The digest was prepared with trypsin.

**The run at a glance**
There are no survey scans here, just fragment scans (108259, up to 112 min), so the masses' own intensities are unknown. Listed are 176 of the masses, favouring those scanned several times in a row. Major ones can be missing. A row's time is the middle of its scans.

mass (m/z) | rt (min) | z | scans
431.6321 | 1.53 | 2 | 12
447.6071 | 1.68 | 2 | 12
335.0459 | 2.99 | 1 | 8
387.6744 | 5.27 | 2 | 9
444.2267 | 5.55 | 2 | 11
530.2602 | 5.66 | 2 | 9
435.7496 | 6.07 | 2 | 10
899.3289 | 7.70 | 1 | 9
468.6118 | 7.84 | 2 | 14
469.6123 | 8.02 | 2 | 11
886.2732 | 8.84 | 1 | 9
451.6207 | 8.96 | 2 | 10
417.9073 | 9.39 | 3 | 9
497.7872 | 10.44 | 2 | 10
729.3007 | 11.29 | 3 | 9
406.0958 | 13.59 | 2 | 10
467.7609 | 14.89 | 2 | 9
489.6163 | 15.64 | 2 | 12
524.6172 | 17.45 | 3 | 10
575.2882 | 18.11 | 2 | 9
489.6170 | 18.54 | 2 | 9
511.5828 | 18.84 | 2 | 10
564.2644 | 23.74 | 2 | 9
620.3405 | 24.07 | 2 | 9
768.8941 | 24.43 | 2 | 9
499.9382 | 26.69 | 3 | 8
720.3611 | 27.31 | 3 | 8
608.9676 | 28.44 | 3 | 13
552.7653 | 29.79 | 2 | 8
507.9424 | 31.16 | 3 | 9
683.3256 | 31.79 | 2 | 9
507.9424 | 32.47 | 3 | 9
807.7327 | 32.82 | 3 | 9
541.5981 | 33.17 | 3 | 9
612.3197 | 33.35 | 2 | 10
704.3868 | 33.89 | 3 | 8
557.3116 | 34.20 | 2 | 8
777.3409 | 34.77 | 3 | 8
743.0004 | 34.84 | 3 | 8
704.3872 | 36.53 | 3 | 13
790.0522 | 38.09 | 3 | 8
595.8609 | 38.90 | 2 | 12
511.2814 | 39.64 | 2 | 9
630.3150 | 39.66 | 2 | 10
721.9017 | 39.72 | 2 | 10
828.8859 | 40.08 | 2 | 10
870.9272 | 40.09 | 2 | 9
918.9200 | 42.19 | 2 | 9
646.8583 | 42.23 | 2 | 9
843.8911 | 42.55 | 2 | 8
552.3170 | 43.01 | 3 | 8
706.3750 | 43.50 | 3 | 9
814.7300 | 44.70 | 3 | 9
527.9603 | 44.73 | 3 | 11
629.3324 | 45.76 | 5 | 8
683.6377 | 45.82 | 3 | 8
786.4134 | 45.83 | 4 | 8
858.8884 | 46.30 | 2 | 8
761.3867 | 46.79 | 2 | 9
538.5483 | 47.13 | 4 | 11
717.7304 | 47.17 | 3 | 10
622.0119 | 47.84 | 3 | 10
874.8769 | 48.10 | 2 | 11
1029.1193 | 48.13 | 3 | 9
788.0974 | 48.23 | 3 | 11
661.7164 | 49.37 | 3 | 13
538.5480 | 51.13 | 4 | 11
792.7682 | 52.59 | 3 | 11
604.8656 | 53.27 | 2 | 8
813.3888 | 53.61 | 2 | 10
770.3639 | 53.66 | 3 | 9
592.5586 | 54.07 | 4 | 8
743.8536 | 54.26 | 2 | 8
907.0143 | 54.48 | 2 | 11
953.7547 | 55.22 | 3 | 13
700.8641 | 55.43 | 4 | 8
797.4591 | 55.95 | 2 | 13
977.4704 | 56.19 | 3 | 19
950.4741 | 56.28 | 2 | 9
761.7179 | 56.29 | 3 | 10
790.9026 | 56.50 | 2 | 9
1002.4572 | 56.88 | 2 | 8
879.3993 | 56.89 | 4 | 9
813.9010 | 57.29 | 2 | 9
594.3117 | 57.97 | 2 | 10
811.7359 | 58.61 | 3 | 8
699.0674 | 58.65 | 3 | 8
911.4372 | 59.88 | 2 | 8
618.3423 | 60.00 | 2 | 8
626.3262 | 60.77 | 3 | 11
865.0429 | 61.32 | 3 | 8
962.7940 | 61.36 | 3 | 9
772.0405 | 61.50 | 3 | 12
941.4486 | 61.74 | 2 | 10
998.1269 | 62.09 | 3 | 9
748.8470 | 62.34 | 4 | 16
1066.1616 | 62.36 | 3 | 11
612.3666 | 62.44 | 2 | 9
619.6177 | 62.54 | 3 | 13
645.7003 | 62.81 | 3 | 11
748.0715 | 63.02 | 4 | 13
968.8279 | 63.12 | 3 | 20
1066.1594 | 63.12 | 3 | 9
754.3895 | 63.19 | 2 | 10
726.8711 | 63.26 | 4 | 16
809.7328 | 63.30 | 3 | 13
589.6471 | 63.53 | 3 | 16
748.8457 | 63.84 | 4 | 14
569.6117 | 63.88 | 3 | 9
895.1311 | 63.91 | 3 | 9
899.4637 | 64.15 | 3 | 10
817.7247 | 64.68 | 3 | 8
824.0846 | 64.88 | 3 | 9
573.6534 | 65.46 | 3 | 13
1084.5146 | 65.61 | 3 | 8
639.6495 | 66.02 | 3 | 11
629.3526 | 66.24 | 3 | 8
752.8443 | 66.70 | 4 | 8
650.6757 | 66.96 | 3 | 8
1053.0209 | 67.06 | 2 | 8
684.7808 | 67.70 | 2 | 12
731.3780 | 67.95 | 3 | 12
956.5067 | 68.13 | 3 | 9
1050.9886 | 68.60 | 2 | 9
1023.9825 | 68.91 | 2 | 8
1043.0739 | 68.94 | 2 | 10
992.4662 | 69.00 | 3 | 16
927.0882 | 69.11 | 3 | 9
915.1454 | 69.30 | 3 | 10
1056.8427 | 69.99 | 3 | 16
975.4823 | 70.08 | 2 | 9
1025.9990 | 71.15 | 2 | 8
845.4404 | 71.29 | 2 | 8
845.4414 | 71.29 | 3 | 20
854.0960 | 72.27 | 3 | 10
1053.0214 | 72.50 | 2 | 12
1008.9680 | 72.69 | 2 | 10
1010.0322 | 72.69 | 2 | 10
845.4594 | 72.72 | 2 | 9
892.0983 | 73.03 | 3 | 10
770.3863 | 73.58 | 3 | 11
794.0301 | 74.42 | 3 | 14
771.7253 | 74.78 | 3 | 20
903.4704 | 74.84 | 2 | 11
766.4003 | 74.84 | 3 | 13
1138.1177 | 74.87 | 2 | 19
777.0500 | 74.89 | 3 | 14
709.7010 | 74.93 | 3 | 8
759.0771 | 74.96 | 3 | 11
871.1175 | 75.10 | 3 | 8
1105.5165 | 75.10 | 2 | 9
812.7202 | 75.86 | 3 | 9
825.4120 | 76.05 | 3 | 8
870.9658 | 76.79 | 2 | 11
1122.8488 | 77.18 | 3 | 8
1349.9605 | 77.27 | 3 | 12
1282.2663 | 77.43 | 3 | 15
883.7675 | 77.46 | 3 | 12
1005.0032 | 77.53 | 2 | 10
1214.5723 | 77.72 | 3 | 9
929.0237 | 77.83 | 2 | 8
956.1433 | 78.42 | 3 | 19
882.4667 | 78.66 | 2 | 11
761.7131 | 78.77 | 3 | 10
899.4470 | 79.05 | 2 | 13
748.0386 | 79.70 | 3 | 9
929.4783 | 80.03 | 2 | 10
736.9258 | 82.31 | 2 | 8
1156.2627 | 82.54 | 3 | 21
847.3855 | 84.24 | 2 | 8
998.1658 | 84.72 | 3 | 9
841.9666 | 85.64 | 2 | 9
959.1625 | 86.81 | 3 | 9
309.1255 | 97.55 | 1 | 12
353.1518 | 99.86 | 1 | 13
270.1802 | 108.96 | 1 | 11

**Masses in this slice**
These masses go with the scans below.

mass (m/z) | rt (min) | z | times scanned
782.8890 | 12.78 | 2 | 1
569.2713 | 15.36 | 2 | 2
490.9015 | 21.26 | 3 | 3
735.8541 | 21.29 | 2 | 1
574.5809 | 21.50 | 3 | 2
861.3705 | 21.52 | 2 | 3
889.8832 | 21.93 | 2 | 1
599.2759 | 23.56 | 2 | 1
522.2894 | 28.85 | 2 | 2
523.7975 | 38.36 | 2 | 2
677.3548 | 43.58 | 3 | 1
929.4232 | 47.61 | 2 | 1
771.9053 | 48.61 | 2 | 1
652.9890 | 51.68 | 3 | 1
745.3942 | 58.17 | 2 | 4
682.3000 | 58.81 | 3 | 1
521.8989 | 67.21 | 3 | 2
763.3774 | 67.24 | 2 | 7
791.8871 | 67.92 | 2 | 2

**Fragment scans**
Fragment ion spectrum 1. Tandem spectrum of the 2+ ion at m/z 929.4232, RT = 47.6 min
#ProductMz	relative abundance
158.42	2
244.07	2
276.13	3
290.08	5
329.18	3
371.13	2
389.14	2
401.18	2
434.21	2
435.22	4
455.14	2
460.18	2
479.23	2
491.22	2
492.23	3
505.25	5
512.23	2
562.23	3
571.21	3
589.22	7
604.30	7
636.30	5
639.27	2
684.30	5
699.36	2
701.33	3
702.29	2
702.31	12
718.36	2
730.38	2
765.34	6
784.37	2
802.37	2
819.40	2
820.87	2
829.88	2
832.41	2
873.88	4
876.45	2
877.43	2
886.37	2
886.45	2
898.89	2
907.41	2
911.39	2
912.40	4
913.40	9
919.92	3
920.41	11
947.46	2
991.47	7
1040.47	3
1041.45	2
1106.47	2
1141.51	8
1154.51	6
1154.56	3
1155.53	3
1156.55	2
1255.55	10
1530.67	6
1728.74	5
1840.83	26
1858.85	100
Sequence: unknown

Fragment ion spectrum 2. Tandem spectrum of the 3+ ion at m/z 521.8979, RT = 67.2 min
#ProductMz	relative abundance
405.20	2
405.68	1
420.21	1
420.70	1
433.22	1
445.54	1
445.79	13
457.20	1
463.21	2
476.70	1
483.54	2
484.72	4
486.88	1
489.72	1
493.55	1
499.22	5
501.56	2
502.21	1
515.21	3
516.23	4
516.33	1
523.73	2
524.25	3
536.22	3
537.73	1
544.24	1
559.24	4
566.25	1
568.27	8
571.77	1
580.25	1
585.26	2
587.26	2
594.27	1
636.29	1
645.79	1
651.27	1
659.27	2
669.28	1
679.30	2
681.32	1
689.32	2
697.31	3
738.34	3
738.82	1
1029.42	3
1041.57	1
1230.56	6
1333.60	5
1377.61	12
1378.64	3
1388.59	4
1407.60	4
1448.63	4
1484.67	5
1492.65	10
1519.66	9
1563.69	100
Sequence: ADFLAPLTEYTER, carrying a calcium ion in place of two protons (+37.947 Da) at an undetermined site
Probability correct: 0.90
Ion assignments: y3 (405.20), y8-NH3++ (515.21), prec-NH3+++ (516.23), y8++ (523.73), y9++ (559.24), y4 (568.27), y11++ (689.32), y8-NH3 (1029.42), y10 (1230.56), y11 (1377.61), y12 (1492.65), prec (1563.69)

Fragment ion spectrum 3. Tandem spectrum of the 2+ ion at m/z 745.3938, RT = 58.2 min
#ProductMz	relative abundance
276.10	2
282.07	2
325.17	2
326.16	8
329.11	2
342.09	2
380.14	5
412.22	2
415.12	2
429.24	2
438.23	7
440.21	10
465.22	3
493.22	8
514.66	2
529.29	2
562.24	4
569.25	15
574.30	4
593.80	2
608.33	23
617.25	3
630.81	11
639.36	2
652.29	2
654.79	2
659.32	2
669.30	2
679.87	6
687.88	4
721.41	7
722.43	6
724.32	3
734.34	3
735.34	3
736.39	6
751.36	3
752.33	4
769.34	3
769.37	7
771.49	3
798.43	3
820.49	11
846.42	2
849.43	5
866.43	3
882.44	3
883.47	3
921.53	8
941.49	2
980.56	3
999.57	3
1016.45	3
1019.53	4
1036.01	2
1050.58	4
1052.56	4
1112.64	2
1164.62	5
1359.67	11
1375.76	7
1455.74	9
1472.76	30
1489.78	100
Sequence: DPLNETVVALYQK
Probability correct: 0.99
Ion assignments: b3 (326.16), a4 (412.22), y3 (438.23), b4 (440.21), b5 (569.25), y10-NH3++ (574.30), y11++ (639.36), b6-H2O (652.29), y12++ (687.88), y6 (721.41), prec-H2O++ (736.39), b7-H2O (751.36), b7-NH3 (752.33), b7 (769.37), y7 (820.49), y8 (921.53), y9 (1050.58), b10 (1052.56), y10 (1164.62), prec (1489.78)

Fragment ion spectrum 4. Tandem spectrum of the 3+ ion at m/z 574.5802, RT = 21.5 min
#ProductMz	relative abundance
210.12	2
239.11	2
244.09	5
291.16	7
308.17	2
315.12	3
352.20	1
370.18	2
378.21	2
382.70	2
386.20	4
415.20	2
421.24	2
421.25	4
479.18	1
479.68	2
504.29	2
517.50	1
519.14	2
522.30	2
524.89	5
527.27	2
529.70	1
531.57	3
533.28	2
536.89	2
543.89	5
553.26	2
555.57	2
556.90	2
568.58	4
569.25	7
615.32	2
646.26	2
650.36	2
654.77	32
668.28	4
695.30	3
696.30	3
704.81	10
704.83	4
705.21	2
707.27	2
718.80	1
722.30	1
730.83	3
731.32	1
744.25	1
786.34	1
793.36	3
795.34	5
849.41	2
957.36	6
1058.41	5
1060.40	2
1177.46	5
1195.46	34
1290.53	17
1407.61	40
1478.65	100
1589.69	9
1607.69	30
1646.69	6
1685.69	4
Sequence: GGEAVLHTC(cam)EDFDGSK
Probability correct: 0.99
Ion assignments: internal-HT (239.11), b3 (244.09), y3 (291.16), b4 (315.12), internal-LHT (352.20), internal-AVLH (421.25), y8++ (479.18), y9++ (529.70), y5 (553.26), y15+++ (555.57), prec-H2O+++ (568.58), y11-NH3++ (646.26), y11++ (654.77), y6 (668.28), y12-H2O++ (695.30), y13-H2O++ (730.83), y13-NH3++ (731.32), y14-H2O++ (795.34), y8 (957.36), y9 (1058.41), y10-H2O (1177.46), y10 (1195.46), y11-H2O (1290.53), y12 (1407.61), y13 (1478.65), y14-H2O (1589.69), y14 (1607.69), y15-H2O (1646.69)

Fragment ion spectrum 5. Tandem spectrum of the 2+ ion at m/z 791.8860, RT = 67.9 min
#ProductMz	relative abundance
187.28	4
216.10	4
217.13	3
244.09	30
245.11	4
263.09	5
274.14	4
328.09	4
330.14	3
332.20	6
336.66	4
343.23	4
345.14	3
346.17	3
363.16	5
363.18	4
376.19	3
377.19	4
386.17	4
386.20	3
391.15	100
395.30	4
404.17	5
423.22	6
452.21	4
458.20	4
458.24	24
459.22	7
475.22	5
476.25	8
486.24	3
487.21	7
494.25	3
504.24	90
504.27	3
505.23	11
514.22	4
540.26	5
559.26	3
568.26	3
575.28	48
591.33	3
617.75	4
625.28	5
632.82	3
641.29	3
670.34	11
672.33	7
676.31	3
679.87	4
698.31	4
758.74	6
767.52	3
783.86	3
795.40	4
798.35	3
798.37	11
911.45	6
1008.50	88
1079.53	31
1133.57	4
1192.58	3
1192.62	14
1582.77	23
Sequence: (cam)-ADFLAPLTEYTER
Probability correct: 0.75
Close rivals: something unlisted (0.25)
Ion assignments: a2 (216.10), a3 (363.16), internal-DFL (376.19), b3 (391.15), a4 (476.25), b4-H2O (486.24), b4 (504.24), y4 (568.26), b5 (575.28), y11++ (670.34), b6 (672.33), y6 (798.37), y7 (911.45), y8 (1008.50), y9 (1079.53), y10 (1192.62), prec (1582.77)

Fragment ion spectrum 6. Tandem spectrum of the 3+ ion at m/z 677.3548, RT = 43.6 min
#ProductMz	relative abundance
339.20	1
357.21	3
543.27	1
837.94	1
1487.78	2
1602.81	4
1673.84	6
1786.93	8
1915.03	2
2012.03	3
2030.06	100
Sequence: DKLADLQANGRDPFQITK
Probability correct: 0.90
Ion assignments: b3-H2O (339.20), b3 (357.21), b5 (543.27), y13 (1487.78), y14 (1602.81), y15 (1673.84), y16 (1786.93), y17 (1915.03), prec (2030.06)

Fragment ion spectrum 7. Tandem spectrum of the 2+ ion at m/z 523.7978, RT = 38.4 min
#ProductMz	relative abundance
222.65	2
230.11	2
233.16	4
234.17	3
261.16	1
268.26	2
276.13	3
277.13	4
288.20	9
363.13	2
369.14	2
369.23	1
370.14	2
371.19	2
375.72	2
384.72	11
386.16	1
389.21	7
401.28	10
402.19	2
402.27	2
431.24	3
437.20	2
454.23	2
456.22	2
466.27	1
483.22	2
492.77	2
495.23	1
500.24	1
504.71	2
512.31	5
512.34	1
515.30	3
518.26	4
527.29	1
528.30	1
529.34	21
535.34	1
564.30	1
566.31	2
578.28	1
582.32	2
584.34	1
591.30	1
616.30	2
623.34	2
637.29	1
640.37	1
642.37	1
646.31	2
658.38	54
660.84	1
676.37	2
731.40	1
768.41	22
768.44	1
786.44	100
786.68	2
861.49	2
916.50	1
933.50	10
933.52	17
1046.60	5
Sequence: LFQEQILR
Probability correct: 0.99
Ion assignments: a2 (233.16), b2 (261.16), internal-FQ (276.13), y2 (288.20), internal-EQI (371.19), y6-H2O++ (384.72), internal-QEQ (386.16), b3 (389.21), y3 (401.28), b4-H2O (500.24), y4-NH3 (512.31), b4 (518.26), y4 (529.34), y5-H2O (640.37), b5 (646.31), y5 (658.38), y6 (786.44), y7 (933.52)

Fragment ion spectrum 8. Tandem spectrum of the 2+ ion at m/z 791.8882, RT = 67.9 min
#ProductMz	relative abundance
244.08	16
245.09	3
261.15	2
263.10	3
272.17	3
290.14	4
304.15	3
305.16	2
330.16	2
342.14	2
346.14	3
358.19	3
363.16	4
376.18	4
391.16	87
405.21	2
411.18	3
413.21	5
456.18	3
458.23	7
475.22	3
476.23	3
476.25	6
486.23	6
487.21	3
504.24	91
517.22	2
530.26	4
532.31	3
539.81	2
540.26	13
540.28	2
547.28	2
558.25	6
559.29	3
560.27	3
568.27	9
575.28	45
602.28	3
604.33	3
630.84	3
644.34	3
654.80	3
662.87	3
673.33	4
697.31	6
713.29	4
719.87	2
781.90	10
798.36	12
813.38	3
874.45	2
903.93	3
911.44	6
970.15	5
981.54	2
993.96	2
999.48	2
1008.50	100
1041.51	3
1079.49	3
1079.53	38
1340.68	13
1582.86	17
Sequence: (cam)-ADFLAPLTEYTER
Probability correct: 0.65
Close rivals: AD(cam)FLAPLTEYTER (0.05); something unlisted (0.30)
Too few site-determining ions to place the modification firmly.
Ion assignments, assuming the first: internal-DF (263.10), a3 (363.16), internal-DFL (376.18), b3 (391.16), y3 (405.21), a4 (476.25), b4-H2O (486.23), b4 (504.24), y9++ (540.26), a5 (547.28), y4 (568.27), b5 (575.28), y5 (697.31), y6 (798.36), y7 (911.44), y8 (1008.50), y9 (1079.53)

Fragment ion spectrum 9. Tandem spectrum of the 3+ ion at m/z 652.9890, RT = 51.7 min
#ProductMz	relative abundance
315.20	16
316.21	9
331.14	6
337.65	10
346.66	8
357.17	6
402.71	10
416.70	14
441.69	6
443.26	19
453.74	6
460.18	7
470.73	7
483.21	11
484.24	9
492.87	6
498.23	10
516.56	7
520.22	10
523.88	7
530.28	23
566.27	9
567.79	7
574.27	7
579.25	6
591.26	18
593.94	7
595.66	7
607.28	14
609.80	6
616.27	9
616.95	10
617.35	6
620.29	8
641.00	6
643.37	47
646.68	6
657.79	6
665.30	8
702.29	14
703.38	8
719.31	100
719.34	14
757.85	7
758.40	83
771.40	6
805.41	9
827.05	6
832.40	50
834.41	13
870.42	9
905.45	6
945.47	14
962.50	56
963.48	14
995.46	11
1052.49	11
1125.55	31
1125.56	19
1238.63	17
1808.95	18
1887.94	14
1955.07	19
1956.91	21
Sequence: MKEMAQIYGFDISQPAK
Probability correct: 0.99
Ion assignments: y3 (315.20), internal-MAQ (331.14), b7++ (416.70), y4 (443.26), internal-EMAQ (460.18), b8++ (498.23), b4 (520.22), y5 (530.28), b5 (591.26), y6 (643.37), b11++ (657.79), b6-NH3 (702.29), b6 (719.31), b13++ (757.85), y7 (758.40), b7 (832.40), b15++ (870.42), y8 (905.45), y9-NH3 (945.47), y9 (962.50), b8 (995.46), b9 (1052.49), y10 (1125.56), y11 (1238.63)

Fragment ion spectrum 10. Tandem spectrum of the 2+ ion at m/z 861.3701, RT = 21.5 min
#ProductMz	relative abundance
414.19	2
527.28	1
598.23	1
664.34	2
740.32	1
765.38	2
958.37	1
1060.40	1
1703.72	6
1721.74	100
Sequence: GGEAVLHTC(cam)EDFDGSK
Probability correct: 0.90
Ion assignments: b5 (414.19), b6 (527.28), y10++ (598.23), b7 (664.34), b8 (765.38), prec (1721.74)

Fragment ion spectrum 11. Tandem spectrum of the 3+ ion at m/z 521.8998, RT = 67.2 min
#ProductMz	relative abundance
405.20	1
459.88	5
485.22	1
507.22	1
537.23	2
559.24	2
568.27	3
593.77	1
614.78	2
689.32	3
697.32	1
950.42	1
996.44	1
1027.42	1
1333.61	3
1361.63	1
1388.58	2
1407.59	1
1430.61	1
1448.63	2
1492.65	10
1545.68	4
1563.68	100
Sequence: ADFLAPLTEYTER, carrying a calcium ion in place of two protons (+37.947 Da) at an undetermined site
Probability correct: 0.40
Close rivals: something unlisted (0.60)
Ion assignments: y3 (405.20), y11+++ (459.88), y9++ (559.24), y4 (568.27), y11++ (689.32), b9 (996.44), y12 (1492.65), prec (1563.68)

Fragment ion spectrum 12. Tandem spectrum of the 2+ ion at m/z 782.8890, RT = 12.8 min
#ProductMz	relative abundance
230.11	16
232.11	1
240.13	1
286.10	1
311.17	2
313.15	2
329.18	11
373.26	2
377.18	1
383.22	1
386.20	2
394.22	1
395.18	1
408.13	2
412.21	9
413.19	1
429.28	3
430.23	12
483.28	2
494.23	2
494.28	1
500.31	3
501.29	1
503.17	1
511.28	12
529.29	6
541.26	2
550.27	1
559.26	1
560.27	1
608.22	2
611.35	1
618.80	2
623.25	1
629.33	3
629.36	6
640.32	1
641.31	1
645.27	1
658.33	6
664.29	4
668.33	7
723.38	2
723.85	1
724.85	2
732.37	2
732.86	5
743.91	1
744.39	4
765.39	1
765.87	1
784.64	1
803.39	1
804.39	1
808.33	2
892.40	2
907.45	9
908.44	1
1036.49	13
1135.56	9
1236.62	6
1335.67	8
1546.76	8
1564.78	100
Sequence: TQVTVEYDEAGKPK
Probability correct: 0.99
Ion assignments: b2 (230.11), b3-H2O (311.17), b3 (329.18), internal-EYD (408.13), b4-H2O (412.21), b4-NH3 (413.19), y4 (429.28), b4 (430.23), y5-NH3 (483.28), y5 (500.31), b5-H2O (511.28), b5 (529.29), y6-H2O (611.35), y11++ (618.80), y6 (629.36), b6-H2O (640.32), b6-NH3 (641.31), b6 (658.33), y12++ (668.33), y13-H2O++ (723.38), y13-NH3++ (723.85), y13++ (732.37), y7 (744.39), b7-H2O (803.39), b7-NH3 (804.39), y8 (907.45), y9 (1036.49), y10 (1135.56), y11 (1236.62), y12 (1335.67), prec (1564.78)

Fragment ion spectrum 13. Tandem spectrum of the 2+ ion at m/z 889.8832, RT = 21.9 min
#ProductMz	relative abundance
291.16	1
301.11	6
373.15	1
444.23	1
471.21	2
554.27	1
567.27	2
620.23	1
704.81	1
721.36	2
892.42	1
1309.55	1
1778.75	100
Sequence: (cam)-GGEAVLHTC(cam)EDFDGSK
Probability correct: 0.35
Close rivals: something unlisted (0.65)
Ion assignments: y3 (291.16), b3 (301.11), b5 (471.21), b7 (721.36)

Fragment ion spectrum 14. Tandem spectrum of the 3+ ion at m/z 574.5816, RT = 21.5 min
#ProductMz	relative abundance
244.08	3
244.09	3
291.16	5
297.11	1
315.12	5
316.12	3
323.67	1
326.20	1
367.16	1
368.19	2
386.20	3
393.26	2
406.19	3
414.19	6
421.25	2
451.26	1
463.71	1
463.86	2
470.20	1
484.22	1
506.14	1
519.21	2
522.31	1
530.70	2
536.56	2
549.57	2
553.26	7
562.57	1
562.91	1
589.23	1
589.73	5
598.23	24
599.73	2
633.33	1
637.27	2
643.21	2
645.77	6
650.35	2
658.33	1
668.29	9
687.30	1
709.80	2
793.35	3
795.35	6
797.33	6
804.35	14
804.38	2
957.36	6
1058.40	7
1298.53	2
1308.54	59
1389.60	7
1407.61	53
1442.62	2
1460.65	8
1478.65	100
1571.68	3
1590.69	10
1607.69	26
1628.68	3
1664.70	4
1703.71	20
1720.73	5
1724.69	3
Same precursor as scan 4 and at about the same time. Shared peaks include scan 4's y3, y5, y6, y8, y9, y12, y13 and y14.
Sequence: GGEAVLHTC(cam)EDFDGSK
Probability correct: 0.99
Ion assignments: b3 (244.09), y3 (291.16), b4 (315.12), b7-H2O++ (323.67), a5 (386.20), y4 (406.19), b5 (414.19), internal-AVLH (421.25), y14+++ (536.56), y5 (553.26), y10-H2O++ (589.23), y10-NH3++ (589.73), y10++ (598.23), y11-H2O++ (645.77), y6 (668.29), y14-H2O++ (795.35), y7 (797.33), y14++ (804.35), y8 (957.36), y9 (1058.40), b12-H2O (1298.53), y11 (1308.54), y12-H2O (1389.60), y12 (1407.61), y13-H2O (1460.65), y13 (1478.65), y14-NH3 (1590.69), y14 (1607.69), y15 (1664.70)

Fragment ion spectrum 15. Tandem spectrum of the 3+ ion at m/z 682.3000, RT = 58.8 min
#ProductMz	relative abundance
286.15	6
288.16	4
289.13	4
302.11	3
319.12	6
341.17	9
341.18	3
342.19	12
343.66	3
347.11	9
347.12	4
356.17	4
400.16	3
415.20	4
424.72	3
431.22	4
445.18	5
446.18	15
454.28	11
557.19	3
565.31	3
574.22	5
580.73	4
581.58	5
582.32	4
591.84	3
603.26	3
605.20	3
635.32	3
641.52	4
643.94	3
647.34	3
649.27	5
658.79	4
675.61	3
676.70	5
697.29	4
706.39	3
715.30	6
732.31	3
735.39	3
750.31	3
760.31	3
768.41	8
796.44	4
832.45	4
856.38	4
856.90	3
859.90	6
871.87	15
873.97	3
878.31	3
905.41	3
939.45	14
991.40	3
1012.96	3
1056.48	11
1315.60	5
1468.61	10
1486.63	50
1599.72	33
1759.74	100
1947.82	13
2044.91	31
Sequence: VWC(cam)LGNEMDGDWQIGHK
Probability correct: 0.90
Ion assignments: internal-DW (302.11), b3 (446.18), y4 (454.28), y5-NH3 (565.31), y11-H2O++ (649.27), y12++ (715.30), y6 (768.41), y15-NH3++ (871.87), y13-H2O (1468.61), y13 (1486.63), y14 (1599.72), y15 (1759.74)

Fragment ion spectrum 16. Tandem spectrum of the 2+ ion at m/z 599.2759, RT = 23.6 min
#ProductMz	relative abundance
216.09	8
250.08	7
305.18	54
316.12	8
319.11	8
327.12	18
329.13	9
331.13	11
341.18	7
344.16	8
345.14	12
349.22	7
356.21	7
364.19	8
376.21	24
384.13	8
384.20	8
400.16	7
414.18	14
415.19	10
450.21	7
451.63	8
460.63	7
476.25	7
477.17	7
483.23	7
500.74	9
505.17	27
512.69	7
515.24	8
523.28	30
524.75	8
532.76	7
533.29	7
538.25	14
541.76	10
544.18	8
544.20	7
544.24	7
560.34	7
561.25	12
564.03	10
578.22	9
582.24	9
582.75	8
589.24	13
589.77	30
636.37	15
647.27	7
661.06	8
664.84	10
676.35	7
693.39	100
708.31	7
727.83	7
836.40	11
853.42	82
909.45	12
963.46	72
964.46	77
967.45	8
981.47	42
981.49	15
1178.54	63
Sequence: DTQC(cam)GLFATGK
Probability correct: 0.99
Ion assignments: y3 (305.18), b3-H2O (327.12), b3 (345.14), y4 (376.21), b4 (505.17), y5 (523.28), y10-H2O++ (532.76), y10++ (541.76), b5-H2O (544.18), y6 (636.37), y7 (693.39), y8-NH3 (836.40), y8 (853.42), y9-H2O (963.46), y9-NH3 (964.46), y9 (981.49)

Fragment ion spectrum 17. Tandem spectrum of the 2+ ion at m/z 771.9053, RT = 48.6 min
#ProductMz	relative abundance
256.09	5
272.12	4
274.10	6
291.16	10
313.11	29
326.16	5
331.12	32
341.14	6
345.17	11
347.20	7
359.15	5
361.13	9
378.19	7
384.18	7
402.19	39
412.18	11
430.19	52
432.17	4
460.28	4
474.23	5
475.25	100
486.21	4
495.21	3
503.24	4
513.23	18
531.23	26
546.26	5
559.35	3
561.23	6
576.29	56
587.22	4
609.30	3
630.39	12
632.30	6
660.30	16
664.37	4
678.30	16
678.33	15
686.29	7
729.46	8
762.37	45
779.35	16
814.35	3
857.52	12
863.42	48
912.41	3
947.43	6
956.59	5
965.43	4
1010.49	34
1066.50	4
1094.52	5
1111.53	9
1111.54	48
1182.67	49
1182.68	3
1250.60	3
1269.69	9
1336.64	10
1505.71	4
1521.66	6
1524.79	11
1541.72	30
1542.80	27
Sequence: DTGSPEVQVAVLTAR
Probability correct: 0.90
Ion assignments: b3-H2O (256.09), b3 (274.10), y3 (347.20), b4 (361.13), y4 (460.28), y5 (559.35), b6 (587.22), y6 (630.39), b7 (686.29), y7 (729.46), b8 (814.35), y8 (857.52), y9 (956.59), b11-NH3 (1066.50), y11 (1182.68), y12 (1269.69), prec (1542.80)

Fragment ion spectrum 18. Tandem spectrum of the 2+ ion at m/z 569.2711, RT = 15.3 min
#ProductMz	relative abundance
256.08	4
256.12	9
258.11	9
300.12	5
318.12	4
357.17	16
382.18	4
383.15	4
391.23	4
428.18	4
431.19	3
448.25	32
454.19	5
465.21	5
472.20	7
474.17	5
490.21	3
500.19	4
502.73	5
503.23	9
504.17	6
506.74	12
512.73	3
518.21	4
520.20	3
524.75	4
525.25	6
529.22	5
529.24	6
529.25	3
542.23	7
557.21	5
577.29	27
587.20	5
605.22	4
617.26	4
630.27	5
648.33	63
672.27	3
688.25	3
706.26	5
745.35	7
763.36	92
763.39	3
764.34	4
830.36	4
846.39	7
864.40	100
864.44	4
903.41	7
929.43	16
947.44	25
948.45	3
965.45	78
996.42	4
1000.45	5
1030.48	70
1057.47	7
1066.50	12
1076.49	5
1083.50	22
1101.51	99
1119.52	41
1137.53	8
Sequence: ATTTDAEGMIK
Probability correct: 0.99
Ion assignments: b3-H2O (256.12), internal-AEG (258.11), b4-H2O (357.17), y7++ (382.18), y3 (391.23), internal-EGMI (431.19), y4 (448.25), b5-H2O (472.20), b5 (490.21), y10-H2O++ (524.75), y10-NH3++ (525.25), y5 (577.29), y6 (648.33), b7-H2O (672.27), y7-H2O (745.35), y7 (763.36), y8-H2O (846.39), y8 (864.40), y9-H2O (947.44), y9 (965.45), y10 (1066.50), prec (1137.53)

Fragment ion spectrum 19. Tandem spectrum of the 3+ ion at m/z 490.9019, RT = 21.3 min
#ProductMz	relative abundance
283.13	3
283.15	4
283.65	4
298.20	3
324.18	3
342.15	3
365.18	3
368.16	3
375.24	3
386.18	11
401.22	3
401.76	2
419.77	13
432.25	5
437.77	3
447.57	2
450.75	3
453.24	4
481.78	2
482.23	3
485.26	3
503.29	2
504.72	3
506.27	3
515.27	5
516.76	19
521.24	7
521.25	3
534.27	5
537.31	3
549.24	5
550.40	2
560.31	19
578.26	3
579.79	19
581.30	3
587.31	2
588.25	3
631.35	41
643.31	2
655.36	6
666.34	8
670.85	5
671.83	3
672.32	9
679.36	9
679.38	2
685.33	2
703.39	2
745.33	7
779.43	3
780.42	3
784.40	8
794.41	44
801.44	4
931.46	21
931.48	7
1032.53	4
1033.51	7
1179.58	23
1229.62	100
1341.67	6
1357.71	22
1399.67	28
Sequence: AGYFTHYAGAGTVR
Probability correct: 0.99
Ion assignments: y3 (375.24), y4 (432.25), y5 (503.29), y10++ (516.76), internal-YFTH (549.24), y6 (560.31), y11-H2O++ (581.30), y7 (631.35), y12++ (671.83), y8 (794.41), y9 (931.48), y10 (1032.53), y11 (1179.58), y13 (1399.67)

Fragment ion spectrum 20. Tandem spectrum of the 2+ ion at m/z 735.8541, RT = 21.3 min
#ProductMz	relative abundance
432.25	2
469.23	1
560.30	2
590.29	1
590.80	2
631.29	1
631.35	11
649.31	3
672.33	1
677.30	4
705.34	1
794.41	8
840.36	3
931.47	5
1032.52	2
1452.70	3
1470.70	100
Same neutral mass as scan 19, at another charge and at about the same time. Recurring here: that scan's y4, y6, y7, y8, y9 and y10.
Sequence: AGYFTHYAGAGTVR
Probability correct: 0.90
Ion assignments: y4 (432.25), y6 (560.30), y11++ (590.29), y11++ isotope (590.80), y7 (631.35), a6 (649.31), b6 (677.30), y8 (794.41), b7 (840.36), y9 (931.47), y10 (1032.52), prec (1470.70)

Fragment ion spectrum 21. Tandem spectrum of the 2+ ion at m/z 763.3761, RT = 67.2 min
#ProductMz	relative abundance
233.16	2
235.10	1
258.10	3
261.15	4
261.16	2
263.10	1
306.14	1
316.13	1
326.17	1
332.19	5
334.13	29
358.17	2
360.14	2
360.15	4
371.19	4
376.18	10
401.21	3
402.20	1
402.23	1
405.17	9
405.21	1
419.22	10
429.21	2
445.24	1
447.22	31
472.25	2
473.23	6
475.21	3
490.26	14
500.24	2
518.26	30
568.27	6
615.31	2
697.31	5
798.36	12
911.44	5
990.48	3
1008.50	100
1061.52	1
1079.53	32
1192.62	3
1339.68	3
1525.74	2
Relative to scan 2, this peptide measures about 37.93 Da lighter. Recurring here: scan 2's y3 and y4. Moved by the same mass: that scan's y10 to 1192.62, y11 to 1339.68.
Sequence: ADFLAPLTEYTER
Probability correct: 0.99
Ion assignments: internal-DF (263.10), a3 (306.14), b3-H2O (316.13), internal-FLA (332.19), b3 (334.13), y3 (405.21), a4 (419.22), b4-H2O (429.21), b4 (447.22), a5 (490.26), b5-H2O (500.24), b5 (518.26), y4 (568.27), b6 (615.31), y5 (697.31), y6 (798.36), y7 (911.44), y8-H2O (990.48), y8 (1008.50), y9-H2O (1061.52), y9 (1079.53), y10 (1192.62), y11 (1339.68), prec (1525.74)

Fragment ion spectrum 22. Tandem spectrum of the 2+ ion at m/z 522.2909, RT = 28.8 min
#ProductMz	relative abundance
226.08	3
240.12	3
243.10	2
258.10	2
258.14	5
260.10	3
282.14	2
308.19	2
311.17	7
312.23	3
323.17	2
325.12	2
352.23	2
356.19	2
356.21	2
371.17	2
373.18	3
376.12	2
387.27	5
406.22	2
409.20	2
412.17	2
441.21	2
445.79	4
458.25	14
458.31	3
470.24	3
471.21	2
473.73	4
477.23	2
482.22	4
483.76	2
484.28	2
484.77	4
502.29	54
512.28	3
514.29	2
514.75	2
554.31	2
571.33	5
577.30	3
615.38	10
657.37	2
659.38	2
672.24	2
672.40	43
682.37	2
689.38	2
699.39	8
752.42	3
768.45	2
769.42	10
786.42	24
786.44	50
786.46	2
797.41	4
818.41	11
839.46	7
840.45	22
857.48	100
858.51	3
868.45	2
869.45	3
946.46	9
Sequence: unknown

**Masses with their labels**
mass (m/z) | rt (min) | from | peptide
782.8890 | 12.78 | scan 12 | TQVTVEYDEAGKPK
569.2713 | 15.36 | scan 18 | ATTTDAEGMIK
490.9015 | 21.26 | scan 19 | AGYFTHYAGAGTVR
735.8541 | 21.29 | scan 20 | AGYFTHYAGAGTVR
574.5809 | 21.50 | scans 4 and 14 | GGEAVLHTC(cam)EDFDGSK
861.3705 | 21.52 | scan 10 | GGEAVLHTC(cam)EDFDGSK
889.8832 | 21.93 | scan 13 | (cam)-GGEAVLHTC(cam)EDFDGSK (only a guess)
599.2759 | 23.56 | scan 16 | DTQC(cam)GLFATGK
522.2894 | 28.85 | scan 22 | unknown
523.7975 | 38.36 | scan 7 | LFQEQILR
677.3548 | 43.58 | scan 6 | DKLADLQANGRDPFQITK
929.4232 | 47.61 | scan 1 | unknown
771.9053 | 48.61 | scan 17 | DTGSPEVQVAVLTAR
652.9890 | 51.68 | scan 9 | MKEMAQIYGFDISQPAK
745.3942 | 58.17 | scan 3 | DPLNETVVALYQK
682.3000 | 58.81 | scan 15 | VWC(cam)LGNEMDGDWQIGHK
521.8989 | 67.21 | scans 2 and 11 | ADFLAPLTEYTER plus a calcium ion in place of two protons (+37.947 Da), site not determined
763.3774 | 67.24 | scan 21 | ADFLAPLTEYTER
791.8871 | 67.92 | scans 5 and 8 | (cam)-ADFLAPLTEYTER (uncertain)